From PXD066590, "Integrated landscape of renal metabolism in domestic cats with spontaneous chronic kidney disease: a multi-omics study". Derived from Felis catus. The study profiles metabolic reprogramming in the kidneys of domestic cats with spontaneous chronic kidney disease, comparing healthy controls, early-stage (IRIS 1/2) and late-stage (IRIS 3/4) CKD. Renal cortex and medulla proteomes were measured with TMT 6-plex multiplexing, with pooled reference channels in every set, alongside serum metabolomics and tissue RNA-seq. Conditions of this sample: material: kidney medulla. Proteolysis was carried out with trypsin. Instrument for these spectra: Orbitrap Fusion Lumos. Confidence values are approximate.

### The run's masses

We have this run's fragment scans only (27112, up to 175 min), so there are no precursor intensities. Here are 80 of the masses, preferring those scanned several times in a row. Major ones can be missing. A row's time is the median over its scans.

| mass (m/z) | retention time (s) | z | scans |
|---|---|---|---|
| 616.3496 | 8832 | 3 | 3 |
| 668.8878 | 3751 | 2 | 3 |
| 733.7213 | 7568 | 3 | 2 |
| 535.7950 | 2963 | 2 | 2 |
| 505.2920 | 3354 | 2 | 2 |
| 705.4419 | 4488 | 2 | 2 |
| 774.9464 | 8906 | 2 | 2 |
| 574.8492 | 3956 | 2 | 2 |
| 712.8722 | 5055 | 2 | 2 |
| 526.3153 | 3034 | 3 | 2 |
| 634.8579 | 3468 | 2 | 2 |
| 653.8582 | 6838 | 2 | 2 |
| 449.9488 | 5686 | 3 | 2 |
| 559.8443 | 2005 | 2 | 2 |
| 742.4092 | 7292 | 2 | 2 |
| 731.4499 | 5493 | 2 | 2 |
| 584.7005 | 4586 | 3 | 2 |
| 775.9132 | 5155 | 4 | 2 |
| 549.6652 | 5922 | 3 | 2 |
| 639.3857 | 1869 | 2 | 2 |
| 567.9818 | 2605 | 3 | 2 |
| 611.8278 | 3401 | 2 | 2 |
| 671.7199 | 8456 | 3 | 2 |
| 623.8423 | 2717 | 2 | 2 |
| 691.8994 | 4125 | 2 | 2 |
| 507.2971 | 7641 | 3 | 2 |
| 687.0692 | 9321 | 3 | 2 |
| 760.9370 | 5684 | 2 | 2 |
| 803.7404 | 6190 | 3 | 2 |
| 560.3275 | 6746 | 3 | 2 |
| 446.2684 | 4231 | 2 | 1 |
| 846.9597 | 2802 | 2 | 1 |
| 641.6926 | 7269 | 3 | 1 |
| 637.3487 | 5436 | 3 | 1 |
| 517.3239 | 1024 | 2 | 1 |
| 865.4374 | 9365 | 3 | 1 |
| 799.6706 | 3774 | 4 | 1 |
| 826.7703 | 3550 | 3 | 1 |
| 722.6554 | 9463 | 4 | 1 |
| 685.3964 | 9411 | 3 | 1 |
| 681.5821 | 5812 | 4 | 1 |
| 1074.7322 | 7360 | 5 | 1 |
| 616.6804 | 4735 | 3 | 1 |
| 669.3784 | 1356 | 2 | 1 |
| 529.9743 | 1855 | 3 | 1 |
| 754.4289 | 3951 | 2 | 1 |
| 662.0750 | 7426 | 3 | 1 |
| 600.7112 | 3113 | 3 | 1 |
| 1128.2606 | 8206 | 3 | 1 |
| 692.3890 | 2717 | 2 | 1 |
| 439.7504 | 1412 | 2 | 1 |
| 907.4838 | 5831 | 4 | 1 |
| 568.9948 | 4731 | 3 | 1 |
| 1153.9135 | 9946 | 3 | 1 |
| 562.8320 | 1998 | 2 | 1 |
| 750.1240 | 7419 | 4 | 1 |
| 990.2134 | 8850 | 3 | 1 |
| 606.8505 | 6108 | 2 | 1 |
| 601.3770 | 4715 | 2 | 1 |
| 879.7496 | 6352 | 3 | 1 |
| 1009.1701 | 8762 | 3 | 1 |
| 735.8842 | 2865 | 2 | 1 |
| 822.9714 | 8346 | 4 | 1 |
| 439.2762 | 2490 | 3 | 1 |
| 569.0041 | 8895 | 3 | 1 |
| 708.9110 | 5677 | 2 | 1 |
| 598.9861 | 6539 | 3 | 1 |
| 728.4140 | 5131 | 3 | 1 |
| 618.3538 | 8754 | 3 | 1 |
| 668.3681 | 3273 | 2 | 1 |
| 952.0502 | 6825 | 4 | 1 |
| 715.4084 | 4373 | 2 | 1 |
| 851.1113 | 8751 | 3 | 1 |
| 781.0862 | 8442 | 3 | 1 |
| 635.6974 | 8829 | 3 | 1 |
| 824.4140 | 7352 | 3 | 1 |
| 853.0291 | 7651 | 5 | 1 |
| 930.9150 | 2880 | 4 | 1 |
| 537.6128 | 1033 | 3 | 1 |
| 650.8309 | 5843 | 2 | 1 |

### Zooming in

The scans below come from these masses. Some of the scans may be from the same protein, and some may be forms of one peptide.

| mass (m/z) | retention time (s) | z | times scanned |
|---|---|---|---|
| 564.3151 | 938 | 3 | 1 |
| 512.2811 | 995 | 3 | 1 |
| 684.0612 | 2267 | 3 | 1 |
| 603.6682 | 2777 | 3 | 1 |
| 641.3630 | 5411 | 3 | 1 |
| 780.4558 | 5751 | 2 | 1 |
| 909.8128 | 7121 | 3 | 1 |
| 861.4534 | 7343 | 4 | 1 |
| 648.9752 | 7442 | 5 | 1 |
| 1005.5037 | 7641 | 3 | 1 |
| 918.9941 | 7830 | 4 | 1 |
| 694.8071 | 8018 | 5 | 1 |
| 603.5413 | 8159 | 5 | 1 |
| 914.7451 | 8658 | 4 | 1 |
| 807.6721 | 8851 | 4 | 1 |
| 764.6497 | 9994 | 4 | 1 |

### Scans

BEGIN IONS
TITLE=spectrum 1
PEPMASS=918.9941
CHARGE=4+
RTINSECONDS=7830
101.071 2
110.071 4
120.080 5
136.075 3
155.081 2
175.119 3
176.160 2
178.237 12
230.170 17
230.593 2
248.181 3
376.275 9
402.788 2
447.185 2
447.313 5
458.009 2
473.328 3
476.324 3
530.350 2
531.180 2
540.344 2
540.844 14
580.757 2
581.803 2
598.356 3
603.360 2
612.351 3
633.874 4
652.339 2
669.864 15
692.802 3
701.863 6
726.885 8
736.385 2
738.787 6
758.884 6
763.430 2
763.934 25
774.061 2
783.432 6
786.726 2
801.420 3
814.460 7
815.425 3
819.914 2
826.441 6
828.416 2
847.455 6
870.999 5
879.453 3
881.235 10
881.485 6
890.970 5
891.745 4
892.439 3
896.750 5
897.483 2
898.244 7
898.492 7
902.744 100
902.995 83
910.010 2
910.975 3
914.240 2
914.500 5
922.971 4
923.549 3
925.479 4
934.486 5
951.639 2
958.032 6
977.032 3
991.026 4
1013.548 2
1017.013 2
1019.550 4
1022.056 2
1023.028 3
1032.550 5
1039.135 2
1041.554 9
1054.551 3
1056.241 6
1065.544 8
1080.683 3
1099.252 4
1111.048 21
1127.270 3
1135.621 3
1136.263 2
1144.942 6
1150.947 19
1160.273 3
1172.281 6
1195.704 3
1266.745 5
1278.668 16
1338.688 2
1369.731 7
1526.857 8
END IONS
Peak annotations: 376.28 [y1] | 447.31 [y2] | 402.79 [y3²⁺] | 951.64 [y4] | 476.32 [y4²⁺] | 1080.68 [y5] | 540.84 [y5²⁺] | 1195.70 [y6] | 598.36 [y6²⁺] | 1266.75 [y7] | 633.87 [y7²⁺] | 1526.86 [y9] | 763.93 [y9²⁺] | 814.46 [y10²⁺] | 871.00 [y11²⁺] | 958.03 [y13²⁺] | 1022.06 [y14²⁺] | 1135.62 [y16²⁺] | 1056.24 [y24³⁺] | 1099.25 [y25³⁺] | 701.86 [b10²⁺] | 758.88 [b11²⁺] | 815.43 [b12²⁺] | 879.45 [b13²⁺] | 922.97 [b14²⁺] | 1023.03 [b16²⁺] | 1013.55 [y14-NH3²⁺] | 612.35 [b4-CH4SO] | 902.74 [p-CH4SO⁴⁺] | 914.24 [p-H2O⁴⁺] | 447.19 [int PYAD] | 101.07 [immonium Q] | 120.08 [immonium F] | 136.08 [immonium Y] | 230.17 [cleaved tag] | 903.00 [p-CH4SO⁴⁺ isotope]
Leading candidate: (tmt)-M(ox)EAVLRENVDNLQSSLTPYADEFK(tmt)AK(tmt) with an M+1 precursor
Reliability: 0.99

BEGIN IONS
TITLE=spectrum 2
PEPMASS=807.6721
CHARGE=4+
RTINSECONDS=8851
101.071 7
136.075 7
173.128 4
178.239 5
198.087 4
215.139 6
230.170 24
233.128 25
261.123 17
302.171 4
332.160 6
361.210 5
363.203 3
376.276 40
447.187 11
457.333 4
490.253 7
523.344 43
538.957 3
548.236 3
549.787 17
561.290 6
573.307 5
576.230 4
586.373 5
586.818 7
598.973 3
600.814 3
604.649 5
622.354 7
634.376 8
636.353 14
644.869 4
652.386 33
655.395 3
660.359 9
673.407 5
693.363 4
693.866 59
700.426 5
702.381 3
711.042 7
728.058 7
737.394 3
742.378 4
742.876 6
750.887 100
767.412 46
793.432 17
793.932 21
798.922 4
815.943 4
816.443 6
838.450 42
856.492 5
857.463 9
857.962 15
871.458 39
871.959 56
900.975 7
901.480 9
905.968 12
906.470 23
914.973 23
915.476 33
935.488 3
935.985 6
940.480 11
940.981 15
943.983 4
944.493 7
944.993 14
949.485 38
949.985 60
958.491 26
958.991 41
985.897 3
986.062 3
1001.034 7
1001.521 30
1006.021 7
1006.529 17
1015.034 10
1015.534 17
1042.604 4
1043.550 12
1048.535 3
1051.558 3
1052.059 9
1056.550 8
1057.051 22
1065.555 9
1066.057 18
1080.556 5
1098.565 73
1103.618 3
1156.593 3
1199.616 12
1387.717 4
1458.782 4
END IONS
Peak annotations: 376.28 [y1] | 523.34 [y2] | 652.39 [y3] | 767.41 [y4] | 838.45 [y5] | 1001.52 [y6] | 1098.57 [y7] | 549.79 [y7²⁺] | 1199.62 [y8] | 361.21 [b1] | 490.25 [b2] | 561.29 [b3] | 660.36 [b4] | 586.82 [b8²⁺] | 636.35 [b9²⁺] | 693.87 [b10²⁺] | 750.89 [b11²⁺] | 871.46 [b13²⁺] | 914.97 [b14²⁺] | 958.49 [b15²⁺] | 1015.03 [b16²⁺] | 1065.56 [b17²⁺] | 634.38 [y3-H2O] | 1080.56 [y7-H2O] | 742.38 [b11-NH3²⁺] | 798.92 [b12-NH3²⁺] | 905.97 [b14-H2O²⁺] | 949.49 [b15-H2O²⁺] | 949.99 [b15-NH3²⁺] | 1006.02 [b16-H2O²⁺] | 1006.53 [b16-NH3²⁺] | 1056.55 [b17-H2O²⁺] | 1057.05 [b17-NH3²⁺] | 215.14 [int LT] | 233.13 [int PY-CO] | 261.12 [int PY] | 302.17 [int SLT] | 332.16 [int PYA] | 447.19 [int PYAD] | 576.23 [int PYADE] | 101.07 [immonium Q] | 136.08 [immonium Y] | 230.17 [cleaved tag] | 742.88 [b11-NH3²⁺ isotope] | 871.96 [b13²⁺ isotope] | 906.47 [b14-H2O²⁺ isotope] | 915.48 [b14²⁺ isotope] | 958.99 [b15²⁺ isotope] | 1015.53 [b16²⁺ isotope] | 1066.06 [b17²⁺ isotope]
Leading candidate: (tmt)-MEAVLRENVDNLQSSLTPYADEFK(tmt)
Reliability: 0.99

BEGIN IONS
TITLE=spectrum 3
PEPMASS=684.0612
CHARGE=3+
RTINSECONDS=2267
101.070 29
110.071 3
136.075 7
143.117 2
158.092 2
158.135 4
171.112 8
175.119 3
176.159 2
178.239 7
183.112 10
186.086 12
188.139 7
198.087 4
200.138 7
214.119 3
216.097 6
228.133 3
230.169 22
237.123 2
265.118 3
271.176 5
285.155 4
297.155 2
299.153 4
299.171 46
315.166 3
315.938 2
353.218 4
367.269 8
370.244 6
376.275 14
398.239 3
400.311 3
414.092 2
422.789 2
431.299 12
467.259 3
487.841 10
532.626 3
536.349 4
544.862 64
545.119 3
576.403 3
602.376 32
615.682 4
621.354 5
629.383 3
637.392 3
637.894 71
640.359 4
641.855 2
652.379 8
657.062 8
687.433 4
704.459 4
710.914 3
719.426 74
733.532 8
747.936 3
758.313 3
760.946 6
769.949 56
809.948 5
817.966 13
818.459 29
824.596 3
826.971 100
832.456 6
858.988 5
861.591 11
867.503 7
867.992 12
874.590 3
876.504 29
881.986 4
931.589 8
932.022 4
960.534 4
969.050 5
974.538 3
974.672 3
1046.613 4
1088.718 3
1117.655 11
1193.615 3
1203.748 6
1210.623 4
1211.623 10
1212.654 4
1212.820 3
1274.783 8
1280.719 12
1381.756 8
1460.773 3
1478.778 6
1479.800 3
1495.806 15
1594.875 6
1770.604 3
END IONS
Peak annotations: 376.28 [y1] | 733.53 [y2] | 367.27 [y2²⁺] | 861.59 [y3] | 431.30 [y3²⁺] | 974.67 [y4] | 487.84 [y4²⁺] | 1088.72 [y5] | 544.86 [y5²⁺] | 1203.75 [y6] | 602.38 [y6²⁺] | 1274.78 [y7] | 637.89 [y7²⁺] | 719.43 [y8²⁺] | 769.95 [y9²⁺] | 826.97 [y10²⁺] | 876.50 [y11²⁺] | 969.05 [y13²⁺] | 171.11 [b2] | 299.17 [b3] | 398.24 [b4] | 422.79 [y3-NH3²⁺] | 536.35 [y5-NH3²⁺] | 629.38 [y7-NH3²⁺] | 710.91 [y8-NH3²⁺] | 760.95 [y9-H2O²⁺] | 817.97 [y10-H2O²⁺] | 818.46 [y10-NH3²⁺] | 867.50 [y11-H2O²⁺] | 867.99 [y11-NH3²⁺] | 932.02 [y12-NH3²⁺] | 960.53 [y13-NH3²⁺] | 143.12 [a2] | 271.18 [a3] | 370.24 [a4] | 158.09 [int GQ-CO] | 186.09 [int GQ] | 198.09 [int NT-H2O] | 200.14 [int QV-CO] | 214.12 [int VN] | 216.10 [int NT] | 228.13 [int QV] | 237.12 [int TY-CO] | 265.12 [int TY] | 285.16 [int GQV] | 297.16 [int VNT-H2O] | 315.17 [int VNT] | 101.07 [immonium Q] | 136.08 [immonium Y] | 230.17 [cleaved tag]
Leading candidate: LGQVNTYADNLQK(tmt)K(tmt)
Reliability: 0.99

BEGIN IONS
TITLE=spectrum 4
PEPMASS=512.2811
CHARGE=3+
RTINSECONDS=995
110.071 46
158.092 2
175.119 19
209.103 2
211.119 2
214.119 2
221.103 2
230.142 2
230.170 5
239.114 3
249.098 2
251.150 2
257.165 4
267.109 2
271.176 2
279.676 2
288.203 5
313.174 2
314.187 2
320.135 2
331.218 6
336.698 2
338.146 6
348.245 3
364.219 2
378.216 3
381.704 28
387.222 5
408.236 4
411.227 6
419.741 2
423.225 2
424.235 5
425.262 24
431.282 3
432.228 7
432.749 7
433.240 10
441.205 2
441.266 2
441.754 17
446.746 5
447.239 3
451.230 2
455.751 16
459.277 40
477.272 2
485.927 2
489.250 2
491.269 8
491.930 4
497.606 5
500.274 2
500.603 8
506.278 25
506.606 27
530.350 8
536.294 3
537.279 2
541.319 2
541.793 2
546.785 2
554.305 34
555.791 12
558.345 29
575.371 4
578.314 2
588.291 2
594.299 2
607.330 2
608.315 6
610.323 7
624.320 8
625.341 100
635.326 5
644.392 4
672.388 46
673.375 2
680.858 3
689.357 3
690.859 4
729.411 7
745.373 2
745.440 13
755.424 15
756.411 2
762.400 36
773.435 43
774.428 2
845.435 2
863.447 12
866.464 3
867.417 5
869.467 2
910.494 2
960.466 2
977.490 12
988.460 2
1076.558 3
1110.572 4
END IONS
Peak annotations: 175.12 [y1] | 288.20 [y2] | 425.26 [y3] | 554.31 [y4] | 625.34 [y5] | 313.17 [y5²⁺] | 762.40 [y6] | 381.70 [y6²⁺] | 863.45 [y7] | 432.23 [y7²⁺] | 977.49 [y8] | 489.25 [y8²⁺] | 1076.56 [y9] | 331.22 [b1] | 459.28 [b2] | 558.35 [b3] | 672.39 [b4] | 773.44 [b5] | 910.49 [b6] | 455.75 [b6²⁺] | 491.27 [b7²⁺] | 1110.57 [b8] | 555.79 [b8²⁺] | 624.32 [b9²⁺] | 680.86 [b10²⁺] | 158.09 [y1-NH3] | 271.18 [y2-NH3] | 408.24 [y3-NH3] | 536.29 [y4-H2O] | 537.28 [y4-NH3] | 607.33 [y5-H2O] | 608.32 [y5-NH3] | 745.37 [y6-NH3] | 845.44 [y7-H2O] | 423.23 [y7-H2O²⁺] | 960.47 [y8-NH3] | 594.30 [y10-NH3²⁺] | 441.27 [b2-H2O] | 541.32 [b3-NH3] | 755.42 [b5-H2O] | 756.41 [b5-NH3] | 446.75 [b6-H2O²⁺] | 447.24 [b6-NH3²⁺] | 546.79 [b8-H2O²⁺] | 431.28 [a2] | 530.35 [a3] | 644.39 [a4] | 745.44 [a5] | 506.28 [p-H2O³⁺] | 506.61 [p-NH3³⁺] | 209.10 [int HA] | 211.12 [int TH-CO] | 214.12 [int VN] | 221.10 [int TH-H2O] | 239.11 [int TH] | 249.10 [int EH-H2O] | 251.15 [int HL] | 267.11 [int EH] | 320.14 [int HAE-H2O] | 338.15 [int HAE] | 451.23 [int AEHL] | 110.07 [immonium H] | 230.17 [cleaved tag]
Leading candidate: (tmt)-TQVNTHAEHLR
Reliability: 0.99

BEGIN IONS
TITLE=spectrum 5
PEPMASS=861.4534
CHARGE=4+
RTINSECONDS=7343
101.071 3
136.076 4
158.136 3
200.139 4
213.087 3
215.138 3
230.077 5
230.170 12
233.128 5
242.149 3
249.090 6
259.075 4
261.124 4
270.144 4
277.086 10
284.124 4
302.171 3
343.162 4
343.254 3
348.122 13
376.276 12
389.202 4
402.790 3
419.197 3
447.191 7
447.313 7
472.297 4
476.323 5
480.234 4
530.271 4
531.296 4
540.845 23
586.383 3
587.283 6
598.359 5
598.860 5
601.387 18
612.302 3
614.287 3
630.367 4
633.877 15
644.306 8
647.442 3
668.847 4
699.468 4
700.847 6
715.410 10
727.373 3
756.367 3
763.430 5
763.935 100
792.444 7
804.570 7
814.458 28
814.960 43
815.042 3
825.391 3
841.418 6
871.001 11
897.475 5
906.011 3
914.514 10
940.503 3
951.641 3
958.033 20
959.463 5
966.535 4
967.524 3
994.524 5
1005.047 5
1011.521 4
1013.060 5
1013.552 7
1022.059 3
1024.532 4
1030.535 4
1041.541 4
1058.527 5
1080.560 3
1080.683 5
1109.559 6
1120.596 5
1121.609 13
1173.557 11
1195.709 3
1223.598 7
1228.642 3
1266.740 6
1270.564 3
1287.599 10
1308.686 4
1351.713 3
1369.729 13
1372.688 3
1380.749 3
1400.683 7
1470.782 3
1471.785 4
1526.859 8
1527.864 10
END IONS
Peak annotations: 376.28 [y1] | 447.31 [y2] | 804.57 [y3] | 402.79 [y3²⁺] | 951.64 [y4] | 476.32 [y4²⁺] | 1080.68 [y5] | 540.85 [y5²⁺] | 1195.71 [y6] | 598.36 [y6²⁺] | 1266.74 [y7] | 633.88 [y7²⁺] | 715.41 [y8²⁺] | 1526.86 [y9] | 763.94 [y9²⁺] | 814.46 [y10²⁺] | 871.00 [y11²⁺] | 914.51 [y12²⁺] | 958.03 [y13²⁺] | 1022.06 [y14²⁺] | 277.09 [b2] | 348.12 [b3] | 447.19 [b4] | 959.46 [b8] | 480.23 [b8²⁺] | 1058.53 [b9] | 1173.56 [b10] | 587.28 [b10²⁺] | 1287.60 [b11] | 644.31 [b11²⁺] | 1400.68 [b12] | 700.85 [b12²⁺] | 906.01 [y12-NH3²⁺] | 1013.06 [y14-H2O²⁺] | 1013.55 [y14-NH3²⁺] | 213.09 [b2-CH4SO] | 259.08 [b2-H2O] | 284.12 [b3-CH4SO] | 1109.56 [b10-CH4SO] | 1223.60 [b11-CH4SO] | 1270.56 [b11-NH3] | 756.37 [b13-NH3²⁺] | 249.09 [a2] | 419.20 [a4] | 1030.54 [a9] | 1372.69 [a12] | 215.14 [int LT] | 230.08 [int DN] | 233.13 [int PY-CO] | 242.15 [int LQ] | 261.12 [int PY] | 302.17 [int SLT] | 343.16 [int ENV] | 389.20 [int SSLT] | 101.07 [immonium Q] | 136.08 [immonium Y] | 230.17 [cleaved tag] | 598.86 [y6²⁺ isotope] | 814.96 [y10²⁺ isotope] | 1527.86 [y9 isotope]
Leading candidate: M(ox)EAVLRENVDNLQSSLTPYADEFK(tmt)AK(tmt)
Reliability: 0.99

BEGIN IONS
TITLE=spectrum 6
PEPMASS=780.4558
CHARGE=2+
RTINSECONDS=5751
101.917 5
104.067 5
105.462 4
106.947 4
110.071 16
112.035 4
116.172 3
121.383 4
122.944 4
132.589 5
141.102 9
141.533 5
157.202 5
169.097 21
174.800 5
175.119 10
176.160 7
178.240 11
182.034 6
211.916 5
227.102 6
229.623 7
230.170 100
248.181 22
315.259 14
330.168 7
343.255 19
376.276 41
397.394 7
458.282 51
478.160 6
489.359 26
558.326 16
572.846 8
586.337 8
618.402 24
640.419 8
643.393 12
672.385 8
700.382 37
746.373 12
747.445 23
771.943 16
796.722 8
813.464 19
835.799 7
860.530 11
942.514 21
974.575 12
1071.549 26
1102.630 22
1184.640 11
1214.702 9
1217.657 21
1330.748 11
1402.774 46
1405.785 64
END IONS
Peak annotations: 376.28 [y1] | 489.36 [y2] | 618.40 [y3] | 747.45 [y4] | 860.53 [y5] | 974.58 [y6] | 1102.63 [y7] | 1217.66 [y8] | 343.26 [b1] | 458.28 [b2] | 586.34 [b3] | 700.38 [b4] | 813.46 [b5] | 942.51 [b6] | 1071.55 [b7] | 1184.64 [b8] | 315.26 [a1] | 672.39 [a4] | 771.94 [p-NH3²⁺] | 230.17 [cleaved tag]
Leading candidate: (tmt)-IDQNIEELK(tmt)
Reliability: 0.99

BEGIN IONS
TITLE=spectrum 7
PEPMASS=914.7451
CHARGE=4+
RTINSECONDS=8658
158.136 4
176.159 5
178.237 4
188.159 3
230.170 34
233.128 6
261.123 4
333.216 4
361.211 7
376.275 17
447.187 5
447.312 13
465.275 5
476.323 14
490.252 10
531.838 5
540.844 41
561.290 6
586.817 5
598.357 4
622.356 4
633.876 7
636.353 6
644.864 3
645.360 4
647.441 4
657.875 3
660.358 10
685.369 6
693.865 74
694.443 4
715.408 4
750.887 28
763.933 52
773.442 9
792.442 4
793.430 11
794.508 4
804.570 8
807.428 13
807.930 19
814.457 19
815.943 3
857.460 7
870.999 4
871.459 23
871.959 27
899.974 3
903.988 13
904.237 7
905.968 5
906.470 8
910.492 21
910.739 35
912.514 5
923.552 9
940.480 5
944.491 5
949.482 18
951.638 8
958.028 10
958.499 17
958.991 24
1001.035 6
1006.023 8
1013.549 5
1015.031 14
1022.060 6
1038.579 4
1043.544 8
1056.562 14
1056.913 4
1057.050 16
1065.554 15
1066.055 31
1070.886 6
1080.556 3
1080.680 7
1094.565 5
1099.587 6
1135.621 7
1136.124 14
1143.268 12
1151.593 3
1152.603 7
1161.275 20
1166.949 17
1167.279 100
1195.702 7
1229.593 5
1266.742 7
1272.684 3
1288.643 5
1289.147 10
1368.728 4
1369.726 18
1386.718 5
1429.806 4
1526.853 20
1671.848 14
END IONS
Compared with scan 5, the neutral mass is about 213.17 Da heavier. The peaks in common include scan 5's y7²⁺, y8²⁺, y9, y9²⁺, y10²⁺, y11²⁺, y13²⁺ and y14²⁺. Moved by the same mass, divided by the ion's charge: scan 5's b2 to 490.25, b3 to 561.29, b4 to 660.36, b8²⁺ to 586.82, b10 to 1386.72.
Peak annotations: 376.28 [y1] | 447.31 [y2] | 804.57 [y3] | 951.64 [y4] | 476.32 [y4²⁺] | 1080.68 [y5] | 540.84 [y5²⁺] | 1195.70 [y6] | 598.36 [y6²⁺] | 1266.74 [y7] | 633.88 [y7²⁺] | 1429.81 [y8] | 715.41 [y8²⁺] | 1526.85 [y9] | 763.93 [y9²⁺] | 814.46 [y10²⁺] | 871.00 [y11²⁺] | 958.03 [y13²⁺] | 1022.06 [y14²⁺] | 1135.62 [y16²⁺] | 361.21 [b1] | 490.25 [b2] | 561.29 [b3] | 660.36 [b4] | 773.44 [b5] | 465.28 [b6²⁺] | 586.82 [b8²⁺] | 636.35 [b9²⁺] | 1386.72 [b10] | 693.87 [b10²⁺] | 750.89 [b11²⁺] | 807.43 [b12²⁺] | 871.46 [b13²⁺] | 1015.03 [b16²⁺] | 1065.55 [b17²⁺] | 1288.64 [b21²⁺] | 531.84 [y5-H2O²⁺] | 1013.55 [y14-NH3²⁺] | 912.51 [b6-NH3] | 905.97 [b14-H2O²⁺] | 949.48 [b15-H2O²⁺] | 1006.02 [b16-H2O²⁺] | 1057.05 [b17-NH3²⁺] | 333.22 [a1] | 910.49 [p-NH3⁴⁺] | 233.13 [int PY-CO] | 261.12 [int PY] | 447.19 [int PYAD] | 230.17 [cleaved tag] | 807.93 [b12²⁺ isotope] | 871.96 [b13²⁺ isotope] | 906.47 [b14-H2O²⁺ isotope] | 910.74 [p-NH3⁴⁺ isotope] | 1066.06 [b17²⁺ isotope] | 1136.12 [y16²⁺ isotope] | 1289.15 [b21²⁺ isotope]
Leading candidate: (tmt)-MEAVLRENVDNLQSSLTPYADEFK(tmt)AK(tmt)
Reliability: 0.99

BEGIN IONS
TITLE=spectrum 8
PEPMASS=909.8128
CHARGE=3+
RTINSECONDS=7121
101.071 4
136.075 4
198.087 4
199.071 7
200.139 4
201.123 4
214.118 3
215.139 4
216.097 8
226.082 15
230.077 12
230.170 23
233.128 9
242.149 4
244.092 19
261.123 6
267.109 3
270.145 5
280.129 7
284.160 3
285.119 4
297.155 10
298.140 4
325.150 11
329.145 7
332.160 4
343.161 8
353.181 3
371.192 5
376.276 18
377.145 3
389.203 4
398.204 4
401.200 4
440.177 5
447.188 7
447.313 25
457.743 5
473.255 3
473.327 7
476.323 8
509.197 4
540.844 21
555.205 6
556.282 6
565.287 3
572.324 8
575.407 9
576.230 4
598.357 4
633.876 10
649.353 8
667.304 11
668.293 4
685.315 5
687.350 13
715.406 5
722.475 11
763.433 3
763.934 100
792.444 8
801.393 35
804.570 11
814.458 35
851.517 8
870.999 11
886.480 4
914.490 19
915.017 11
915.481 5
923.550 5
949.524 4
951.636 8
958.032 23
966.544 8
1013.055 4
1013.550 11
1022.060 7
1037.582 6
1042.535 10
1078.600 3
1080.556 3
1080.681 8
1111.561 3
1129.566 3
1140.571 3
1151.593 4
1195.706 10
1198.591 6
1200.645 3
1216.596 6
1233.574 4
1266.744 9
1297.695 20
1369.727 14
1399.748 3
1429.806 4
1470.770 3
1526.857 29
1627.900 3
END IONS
Compared with scan 7, the neutral mass is about 928.53 Da lighter. Recurring here: that scan's y8, y8²⁺, y9, y9²⁺, y10²⁺, y11²⁺, y13²⁺ and y14²⁺.
Peak annotations: 376.28 [y1] | 447.31 [y2] | 804.57 [y3] | 951.64 [y4] | 476.32 [y4²⁺] | 1080.68 [y5] | 540.84 [y5²⁺] | 1195.71 [y6] | 598.36 [y6²⁺] | 1266.74 [y7] | 633.88 [y7²⁺] | 1429.81 [y8] | 715.41 [y8²⁺] | 1526.86 [y9] | 763.93 [y9²⁺] | 1627.90 [y10] | 814.46 [y10²⁺] | 871.00 [y11²⁺] | 958.03 [y13²⁺] | 1022.06 [y14²⁺] | 1078.60 [y15²⁺] | 244.09 [b2] | 343.16 [b3] | 685.32 [b6] | 949.52 [y13-NH3²⁺] | 1013.06 [y14-H2O²⁺] | 1013.55 [y14-NH3²⁺] | 226.08 [b2-H2O] | 325.15 [b3-H2O] | 440.18 [b4-H2O] | 555.21 [b5-NH3] | 667.30 [b6-H2O] | 668.29 [b6-NH3] | 216.10 [a2] | 201.12 [int SL] | 214.12 [int NV] | 215.14 [int LT] | 230.08 [int DN] | 233.13 [int PY-CO] | 242.15 [int LQ] | 261.12 [int PY] | 329.15 [int NVD] | 332.16 [int PYA] | 389.20 [int SSLT] | 447.19 [int PYAD] | 576.23 [int PYADE] | 101.07 [immonium Q] | 136.08 [immonium Y] | 230.17 [cleaved tag]
Leading candidate: ENVDNLQSSLTPYADEFK(tmt)AK(tmt)
Reliability: 0.99

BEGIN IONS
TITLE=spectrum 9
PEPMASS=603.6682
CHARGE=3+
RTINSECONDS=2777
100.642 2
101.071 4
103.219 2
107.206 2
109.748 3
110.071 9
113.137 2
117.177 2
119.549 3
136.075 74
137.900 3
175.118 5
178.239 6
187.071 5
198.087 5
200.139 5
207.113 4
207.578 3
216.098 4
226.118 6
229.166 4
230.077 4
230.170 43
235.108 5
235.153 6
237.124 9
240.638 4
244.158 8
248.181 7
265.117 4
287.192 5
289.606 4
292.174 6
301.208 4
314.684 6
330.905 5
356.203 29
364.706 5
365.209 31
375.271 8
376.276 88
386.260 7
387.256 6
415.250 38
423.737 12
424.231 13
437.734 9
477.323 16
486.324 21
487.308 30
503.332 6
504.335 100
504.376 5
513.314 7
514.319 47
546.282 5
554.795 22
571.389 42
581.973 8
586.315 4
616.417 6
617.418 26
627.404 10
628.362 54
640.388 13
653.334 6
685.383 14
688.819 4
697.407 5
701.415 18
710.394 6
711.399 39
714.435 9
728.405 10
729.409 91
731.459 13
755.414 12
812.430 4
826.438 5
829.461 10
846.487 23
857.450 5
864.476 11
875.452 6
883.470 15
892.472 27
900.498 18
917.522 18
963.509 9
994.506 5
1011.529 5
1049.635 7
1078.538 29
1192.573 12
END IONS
Peak annotations: 376.28 [y1] | 504.34 [y2] | 617.42 [y3] | 731.46 [y4] | 846.49 [y5] | 917.52 [y6] | 287.19 [b1] | 415.25 [b2] | 514.32 [b3] | 628.36 [b4] | 729.41 [b5] | 892.47 [b6] | 963.51 [b7] | 1078.54 [b8] | 1192.57 [b9] | 487.31 [y2-NH3] | 244.16 [y2-NH3²⁺] | 714.44 [y4-NH3] | 829.46 [y5-NH3] | 900.50 [y6-NH3] | 711.40 [b5-H2O] | 875.45 [b6-NH3] | 387.26 [a2] | 486.32 [a3] | 701.42 [a5] | 864.48 [a6] | 187.07 [int AD] | 198.09 [int NT-H2O] | 207.11 [int YA-CO] | 216.10 [int NT] | 230.08 [int DN] | 235.11 [int YA] | 237.12 [int TY-CO] | 265.12 [int TY] | 101.07 [immonium Q] | 136.08 [immonium Y] | 230.17 [cleaved tag]
Leading candidate: (tmt)-GQVNTYADNLQK(tmt)
Reliability: 0.99

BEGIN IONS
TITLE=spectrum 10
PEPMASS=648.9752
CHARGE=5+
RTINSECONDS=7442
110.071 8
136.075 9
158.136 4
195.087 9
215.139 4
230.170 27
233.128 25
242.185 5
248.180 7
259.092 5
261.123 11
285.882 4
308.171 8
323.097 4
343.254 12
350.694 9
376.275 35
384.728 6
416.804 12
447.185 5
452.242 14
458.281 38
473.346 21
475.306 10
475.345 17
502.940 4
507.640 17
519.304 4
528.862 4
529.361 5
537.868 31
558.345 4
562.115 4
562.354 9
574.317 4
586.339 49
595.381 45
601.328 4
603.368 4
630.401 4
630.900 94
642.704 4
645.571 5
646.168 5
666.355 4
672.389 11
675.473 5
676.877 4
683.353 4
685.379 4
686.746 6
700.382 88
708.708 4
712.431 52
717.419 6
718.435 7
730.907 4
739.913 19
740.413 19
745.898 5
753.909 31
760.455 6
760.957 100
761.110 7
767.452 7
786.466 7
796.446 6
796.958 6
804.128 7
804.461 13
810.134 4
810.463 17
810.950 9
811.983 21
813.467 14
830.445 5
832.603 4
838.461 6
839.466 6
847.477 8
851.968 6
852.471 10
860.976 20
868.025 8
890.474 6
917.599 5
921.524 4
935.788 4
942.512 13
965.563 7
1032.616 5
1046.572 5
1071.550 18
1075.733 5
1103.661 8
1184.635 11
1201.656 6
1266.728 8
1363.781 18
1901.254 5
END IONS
Peak annotations: 376.28 [y1] | 475.35 [y2] | 832.60 [y3] | 416.80 [y3²⁺] | 473.35 [y4²⁺] | 537.87 [y5²⁺] | 595.38 [y6²⁺] | 630.90 [y7²⁺] | 712.43 [y8²⁺] | 760.96 [y9²⁺] | 507.64 [y9³⁺] | 868.03 [y11²⁺] | 685.38 [b10²⁺] | 753.91 [b11²⁺] | 502.94 [b11³⁺] | 860.98 [b13²⁺] | 574.32 [b13³⁺] | 528.86 [y5-H2O²⁺] | 851.97 [b13-H2O²⁺] | 645.57 [p-NH3⁵⁺] | 195.09 [int GH] | 215.14 [int LT] | 233.13 [int PY-CO] | 259.09 [int EE] | 261.12 [int PY] | 308.17 [int GHL] | 447.19 [int PYAD] | 110.07 [immonium H] | 136.08 [immonium Y] | 230.17 [cleaved tag] | 529.36 [y5-H2O²⁺ isotope] | 852.47 [b13-H2O²⁺ isotope]
Leading candidate: IDQNIEELK(tmt)GHLTPYADELK(tmt)VK(tmt)
Reliability: 0.99

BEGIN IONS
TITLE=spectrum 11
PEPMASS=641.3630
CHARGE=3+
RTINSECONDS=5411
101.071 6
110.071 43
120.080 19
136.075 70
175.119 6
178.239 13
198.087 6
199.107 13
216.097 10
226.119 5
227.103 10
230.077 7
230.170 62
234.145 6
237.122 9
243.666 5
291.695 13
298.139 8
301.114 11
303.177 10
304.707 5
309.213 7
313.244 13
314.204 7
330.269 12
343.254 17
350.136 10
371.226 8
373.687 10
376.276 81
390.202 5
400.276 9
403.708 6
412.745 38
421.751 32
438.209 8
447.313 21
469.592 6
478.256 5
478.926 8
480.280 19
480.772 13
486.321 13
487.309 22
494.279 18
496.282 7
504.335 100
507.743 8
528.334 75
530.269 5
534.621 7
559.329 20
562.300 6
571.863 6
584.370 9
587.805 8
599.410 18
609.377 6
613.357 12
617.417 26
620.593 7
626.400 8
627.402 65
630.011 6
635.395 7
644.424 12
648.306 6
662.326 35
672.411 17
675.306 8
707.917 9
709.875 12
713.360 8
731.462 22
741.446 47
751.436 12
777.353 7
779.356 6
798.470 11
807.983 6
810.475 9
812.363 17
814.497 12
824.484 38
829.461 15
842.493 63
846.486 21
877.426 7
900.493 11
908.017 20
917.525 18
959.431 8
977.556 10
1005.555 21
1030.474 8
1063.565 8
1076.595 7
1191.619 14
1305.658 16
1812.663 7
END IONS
Against scan 9, the neutral mass is about 113.08 Da heavier. Shared peaks include that scan's y1, y2, y3, y4, y5 and y6. Shifted by that mass: scan 9's b1 to 400.28 (b2 here), b2 to 528.33 (b3 here), b3 to 627.40 (b4 here), b4 to 741.45 (b5 here), b5 to 842.49 (b6 here).
Peak annotations: 376.28 [y1] | 504.34 [y2] | 617.42 [y3] | 309.21 [y3²⁺] | 731.46 [y4] | 846.49 [y5] | 917.53 [y6] | 343.25 [b1] | 400.28 [b2] | 528.33 [b3] | 627.40 [b4] | 741.45 [b5] | 842.49 [b6] | 1005.56 [b7] | 1076.60 [b8] | 1191.62 [b9] | 1305.66 [b10] | 486.32 [y2-H2O] | 487.31 [y2-NH3] | 599.41 [y3-H2O] | 829.46 [y5-NH3] | 900.49 [y6-NH3] | 1063.57 [y7-NH3] | 824.48 [b6-H2O] | 814.50 [a6] | 977.56 [a7] | 198.09 [int NT-H2O] | 216.10 [int NT] | 230.08 [int DN] | 301.11 [int ADN] | 350.14 [int YAD] | 101.07 [immonium Q] | 136.08 [immonium Y] | 230.17 [cleaved tag]
Leading candidate: (tmt)-LGQVNTYADNLQK(tmt)
Reliability: 0.99

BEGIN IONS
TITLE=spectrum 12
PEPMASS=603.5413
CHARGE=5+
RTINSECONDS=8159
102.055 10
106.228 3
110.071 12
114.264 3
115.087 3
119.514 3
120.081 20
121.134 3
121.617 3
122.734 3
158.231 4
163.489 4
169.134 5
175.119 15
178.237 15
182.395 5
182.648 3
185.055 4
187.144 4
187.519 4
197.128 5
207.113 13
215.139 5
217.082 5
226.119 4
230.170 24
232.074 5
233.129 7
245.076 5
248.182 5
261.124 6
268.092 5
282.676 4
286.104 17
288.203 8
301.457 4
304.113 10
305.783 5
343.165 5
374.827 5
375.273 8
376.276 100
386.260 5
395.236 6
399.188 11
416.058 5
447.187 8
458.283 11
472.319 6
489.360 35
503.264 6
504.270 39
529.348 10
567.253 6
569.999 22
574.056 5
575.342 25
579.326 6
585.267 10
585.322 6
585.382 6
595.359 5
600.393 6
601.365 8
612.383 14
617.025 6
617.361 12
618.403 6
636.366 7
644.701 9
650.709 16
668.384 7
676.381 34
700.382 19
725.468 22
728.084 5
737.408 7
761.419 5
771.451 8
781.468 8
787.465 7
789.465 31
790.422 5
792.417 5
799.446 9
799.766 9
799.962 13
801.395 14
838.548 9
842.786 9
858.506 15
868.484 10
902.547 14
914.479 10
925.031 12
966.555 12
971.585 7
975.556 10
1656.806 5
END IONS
Compared with scan 6, this peptide measures about 1453.77 Da heavier. Shared peaks include scan 6's b2, b4, y1, y2 and y3.
Peak annotations: 376.28 [y1] | 489.36 [y2] | 618.40 [y3] | 458.28 [b2] | 700.38 [b4] | 771.45 [b9²⁺] | 799.96 [b10²⁺] | 868.48 [b11²⁺] | 579.33 [b11³⁺] | 925.03 [b12²⁺] | 617.03 [b12³⁺] | 975.56 [b13²⁺] | 650.71 [b13³⁺] | 737.41 [b15³⁺] | 600.39 [y3-H2O] | 966.56 [b13-H2O²⁺] | 447.19 [int PYAD] | 102.06 [immonium E] | 110.07 [immonium H] | 230.17 [cleaved tag] | 617.36 [b12³⁺ isotope]
Leading candidate: (tmt)-IDQNIEELK(tmt)GHLTPYADELK(tmt)
Reliability: 0.99

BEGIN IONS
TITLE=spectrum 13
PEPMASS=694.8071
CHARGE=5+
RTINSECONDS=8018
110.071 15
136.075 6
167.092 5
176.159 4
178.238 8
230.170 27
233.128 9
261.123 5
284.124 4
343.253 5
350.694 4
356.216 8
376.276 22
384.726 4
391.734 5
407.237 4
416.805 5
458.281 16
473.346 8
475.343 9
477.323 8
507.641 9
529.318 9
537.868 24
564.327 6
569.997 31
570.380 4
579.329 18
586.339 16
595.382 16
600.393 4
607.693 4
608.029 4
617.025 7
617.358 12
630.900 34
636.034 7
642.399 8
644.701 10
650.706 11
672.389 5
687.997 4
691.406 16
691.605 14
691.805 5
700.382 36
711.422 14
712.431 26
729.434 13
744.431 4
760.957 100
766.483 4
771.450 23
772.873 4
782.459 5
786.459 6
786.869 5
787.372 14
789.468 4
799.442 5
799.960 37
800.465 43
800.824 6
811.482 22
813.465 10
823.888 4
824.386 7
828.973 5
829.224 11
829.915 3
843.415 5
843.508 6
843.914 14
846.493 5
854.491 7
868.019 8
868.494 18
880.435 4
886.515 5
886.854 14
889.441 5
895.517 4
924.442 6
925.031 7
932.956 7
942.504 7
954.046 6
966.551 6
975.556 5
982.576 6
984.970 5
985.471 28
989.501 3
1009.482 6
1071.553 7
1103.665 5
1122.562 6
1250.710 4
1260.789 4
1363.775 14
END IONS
Relative to scan 10, the neutral mass is about 229.16 Da heavier. Shared peaks include that scan's y4²⁺, y5²⁺, y6²⁺, y7²⁺, y8²⁺, y9²⁺, y9³⁺ and y11²⁺. Shifted by that mass, divided by the ion's charge: that scan's b10²⁺ to 799.96, b11²⁺ to 868.49, b11³⁺ to 579.33, b13²⁺ to 975.56, b13³⁺ to 650.71.
Peak annotations: 376.28 [y1] | 475.34 [y2] | 416.81 [y3²⁺] | 473.35 [y4²⁺] | 537.87 [y5²⁺] | 595.38 [y6²⁺] | 1260.79 [y7] | 630.90 [y7²⁺] | 712.43 [y8²⁺] | 760.96 [y9²⁺] | 507.64 [y9³⁺] | 811.48 [y10²⁺] | 868.02 [y11²⁺] | 843.51 [y16³⁺] | 886.52 [y17³⁺] | 343.25 [b1] | 458.28 [b2] | 586.34 [b3] | 700.38 [b4] | 813.47 [b5] | 942.50 [b6] | 1071.55 [b7] | 771.45 [b9²⁺] | 799.96 [b10²⁺] | 868.49 [b11²⁺] | 579.33 [b11³⁺] | 925.03 [b12²⁺] | 617.03 [b12³⁺] | 975.56 [b13²⁺] | 650.71 [b13³⁺] | 966.55 [b13-H2O²⁺] | 672.39 [a4] | 691.41 [p-NH3⁵⁺] | 233.13 [int PY-CO] | 261.12 [int PY] | 600.39 [int ELK(tmt)] | 729.43 [int EELK(tmt)] | 110.07 [immonium H] | 136.08 [immonium Y] | 230.17 [cleaved tag] | 617.36 [b12³⁺ isotope] | 691.61 [p-NH3⁵⁺ isotope] | 691.81 [p-NH3⁵⁺ 2nd isotope] | 800.47 [b10²⁺ isotope] | 886.85 [y17³⁺ isotope]
Leading candidate: (tmt)-IDQNIEELK(tmt)GHLTPYADELK(tmt)VK(tmt)
Reliability: 0.99

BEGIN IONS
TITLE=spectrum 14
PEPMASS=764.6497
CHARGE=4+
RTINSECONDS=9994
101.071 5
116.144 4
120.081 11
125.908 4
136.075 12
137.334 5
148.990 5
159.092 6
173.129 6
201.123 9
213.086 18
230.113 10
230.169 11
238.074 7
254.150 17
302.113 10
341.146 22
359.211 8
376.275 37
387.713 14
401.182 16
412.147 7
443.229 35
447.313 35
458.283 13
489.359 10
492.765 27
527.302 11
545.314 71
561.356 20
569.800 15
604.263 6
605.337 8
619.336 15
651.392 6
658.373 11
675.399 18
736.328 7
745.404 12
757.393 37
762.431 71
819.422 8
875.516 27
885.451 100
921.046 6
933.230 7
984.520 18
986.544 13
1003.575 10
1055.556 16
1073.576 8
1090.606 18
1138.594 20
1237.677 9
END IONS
Peak annotations: 376.28 [y1] | 447.31 [y2] | 561.36 [y3] | 675.40 [y4] | 762.43 [y5] | 875.52 [y6] | 1003.58 [y7] | 1090.61 [y8] | 1237.68 [y9] | 619.34 [y9²⁺] | 359.21 [b1] | 458.28 [b2] | 545.31 [b3] | 757.39 [b5] | 885.45 [b6] | 984.52 [b7] | 1055.56 [b8] | 658.37 [y4-NH3] | 745.40 [y5-NH3] | 986.54 [y7-NH3] | 1073.58 [y8-NH3] | 527.30 [b3-H2O] | 1138.59 [b9-H2O] | 173.13 [int TV-CO] | 201.12 [int TV] | 213.09 [int PD] | 302.11 [int WD] | 341.15 [int PDQ] | 401.18 [int VWD] | 101.07 [immonium Q] | 120.08 [immonium F] | 136.08 [immonium Y] | 159.09 [immonium W] | 230.17 [cleaved tag]
Leading candidate: (tmt)-EVSPDQVATVVWDYFSQLSNNAK(tmt)
Reliability: 0.99

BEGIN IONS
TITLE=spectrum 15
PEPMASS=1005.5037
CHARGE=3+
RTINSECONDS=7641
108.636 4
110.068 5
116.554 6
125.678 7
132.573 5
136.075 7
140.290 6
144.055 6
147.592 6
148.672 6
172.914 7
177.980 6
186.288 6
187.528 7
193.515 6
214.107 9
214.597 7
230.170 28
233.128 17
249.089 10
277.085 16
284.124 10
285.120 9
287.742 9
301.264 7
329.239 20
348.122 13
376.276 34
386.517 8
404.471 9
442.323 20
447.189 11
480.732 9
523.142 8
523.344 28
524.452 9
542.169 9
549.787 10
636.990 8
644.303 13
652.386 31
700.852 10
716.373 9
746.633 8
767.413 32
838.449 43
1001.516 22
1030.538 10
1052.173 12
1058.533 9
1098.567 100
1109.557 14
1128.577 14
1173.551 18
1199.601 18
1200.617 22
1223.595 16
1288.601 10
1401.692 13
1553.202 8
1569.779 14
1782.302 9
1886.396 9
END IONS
Against scan 2, the neutral mass is about 213.17 Da lighter. The peaks in common include scan 2's y2, y3, y4, y5, y6, y7, y7²⁺ and y8. Moved by the same mass, divided by the ion's charge: that scan's b2 to 277.09, b3 to 348.12, b4 to 447.19, b11²⁺ to 644.30.
Peak annotations: 376.28 [y1] | 523.34 [y2] | 652.39 [y3] | 767.41 [y4] | 838.45 [y5] | 1001.52 [y6] | 1098.57 [y7] | 549.79 [y7²⁺] | 1199.60 [y8] | 277.09 [b2] | 348.12 [b3] | 447.19 [b4] | 716.37 [b6] | 1058.53 [b9] | 1173.55 [b10] | 644.30 [b11²⁺] | 700.85 [b12²⁺] | 284.12 [b3-CH4SO] | 1109.56 [b10-CH4SO] | 1223.60 [b11-CH4SO] | 249.09 [a2] | 1030.54 [a9] | 136.08 [immonium Y] | 230.17 [cleaved tag]
Leading candidate: M(ox)EAVLRENVDNLQSSLTPYADEFK(tmt)
Reliability: 0.99

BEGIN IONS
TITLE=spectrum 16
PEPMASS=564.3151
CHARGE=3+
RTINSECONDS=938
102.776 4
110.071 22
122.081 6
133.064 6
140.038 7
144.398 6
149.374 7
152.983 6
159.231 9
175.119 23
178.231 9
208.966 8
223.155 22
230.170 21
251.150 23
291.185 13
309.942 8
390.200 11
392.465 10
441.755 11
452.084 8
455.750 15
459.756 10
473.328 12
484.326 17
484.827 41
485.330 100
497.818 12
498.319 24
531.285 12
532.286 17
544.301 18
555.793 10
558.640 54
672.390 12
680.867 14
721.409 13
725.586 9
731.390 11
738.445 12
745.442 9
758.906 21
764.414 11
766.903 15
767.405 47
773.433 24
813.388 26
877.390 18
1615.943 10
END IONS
Compared with scan 4, the neutral mass is about 156.10 Da heavier. The peaks in common include that scan's b4, b5, b6²⁺, b8²⁺, b10²⁺ and y1. Shifted by that mass, divided by the ion's charge: that scan's y6²⁺ to 459.76 (y7²⁺ here).
Peak annotations: 175.12 [y1] | 291.19 [y4²⁺] | 459.76 [y7²⁺] | 672.39 [b4] | 773.43 [b5] | 455.75 [b6²⁺] | 555.79 [b8²⁺] | 680.87 [b10²⁺] | 758.91 [b11²⁺] | 764.41 [y6-NH3] | 745.44 [a5] | 558.64 [p-NH3³⁺] | 110.07 [immonium H] | 230.17 [cleaved tag]
Leading candidate: (tmt)-TQVNTHAEHLRR
Reliability: 0.99

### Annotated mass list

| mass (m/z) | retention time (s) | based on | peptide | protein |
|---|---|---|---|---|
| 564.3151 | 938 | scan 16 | (tmt)-TQVNTHAEHLRR | APOA4 |
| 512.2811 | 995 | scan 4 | (tmt)-TQVNTHAEHLR | APOA4 |
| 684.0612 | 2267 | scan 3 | LGQVNTYADNLQK(tmt)K(tmt) | APOA4 |
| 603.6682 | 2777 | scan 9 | (tmt)-GQVNTYADNLQK(tmt) | APOA4 |
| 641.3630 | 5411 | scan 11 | (tmt)-LGQVNTYADNLQK(tmt) | APOA4 |
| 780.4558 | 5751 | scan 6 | (tmt)-IDQNIEELK(tmt) | APOA4 |
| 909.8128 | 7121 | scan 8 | ENVDNLQSSLTPYADEFK(tmt)AK(tmt) | APOA4 |
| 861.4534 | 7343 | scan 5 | M(ox)EAVLRENVDNLQSSLTPYADEFK(tmt)AK(tmt) | APOA4 |
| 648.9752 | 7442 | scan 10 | IDQNIEELK(tmt)GHLTPYADELK(tmt)VK(tmt) | APOA4 |
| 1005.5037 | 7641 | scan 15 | M(ox)EAVLRENVDNLQSSLTPYADEFK(tmt) | APOA4 |
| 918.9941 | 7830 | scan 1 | (tmt)-M(ox)EAVLRENVDNLQSSLTPYADEFK(tmt)AK(tmt) with an M+1 precursor | APOA4 |
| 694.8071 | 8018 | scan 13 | (tmt)-IDQNIEELK(tmt)GHLTPYADELK(tmt)VK(tmt) | APOA4 |
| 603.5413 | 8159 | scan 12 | (tmt)-IDQNIEELK(tmt)GHLTPYADELK(tmt) | APOA4 |
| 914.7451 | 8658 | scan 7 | (tmt)-MEAVLRENVDNLQSSLTPYADEFK(tmt)AK(tmt) | APOA4 |
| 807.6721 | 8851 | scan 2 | (tmt)-MEAVLRENVDNLQSSLTPYADEFK(tmt) | APOA4 |
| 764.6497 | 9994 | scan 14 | (tmt)-EVSPDQVATVVWDYFSQLSNNAK(tmt) | APOA4 |

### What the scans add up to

- Scans 1, 2, 3, 4, 5, 6, 7, 8, 9, 10, 11, 12, 13, 14, 15 and 16: 12 peptides of Apolipoprotein A-IV (APOA4, M3W955). These scans cover residues 21-43, 66-79, 144-155 and 164-211 of its 382 residues.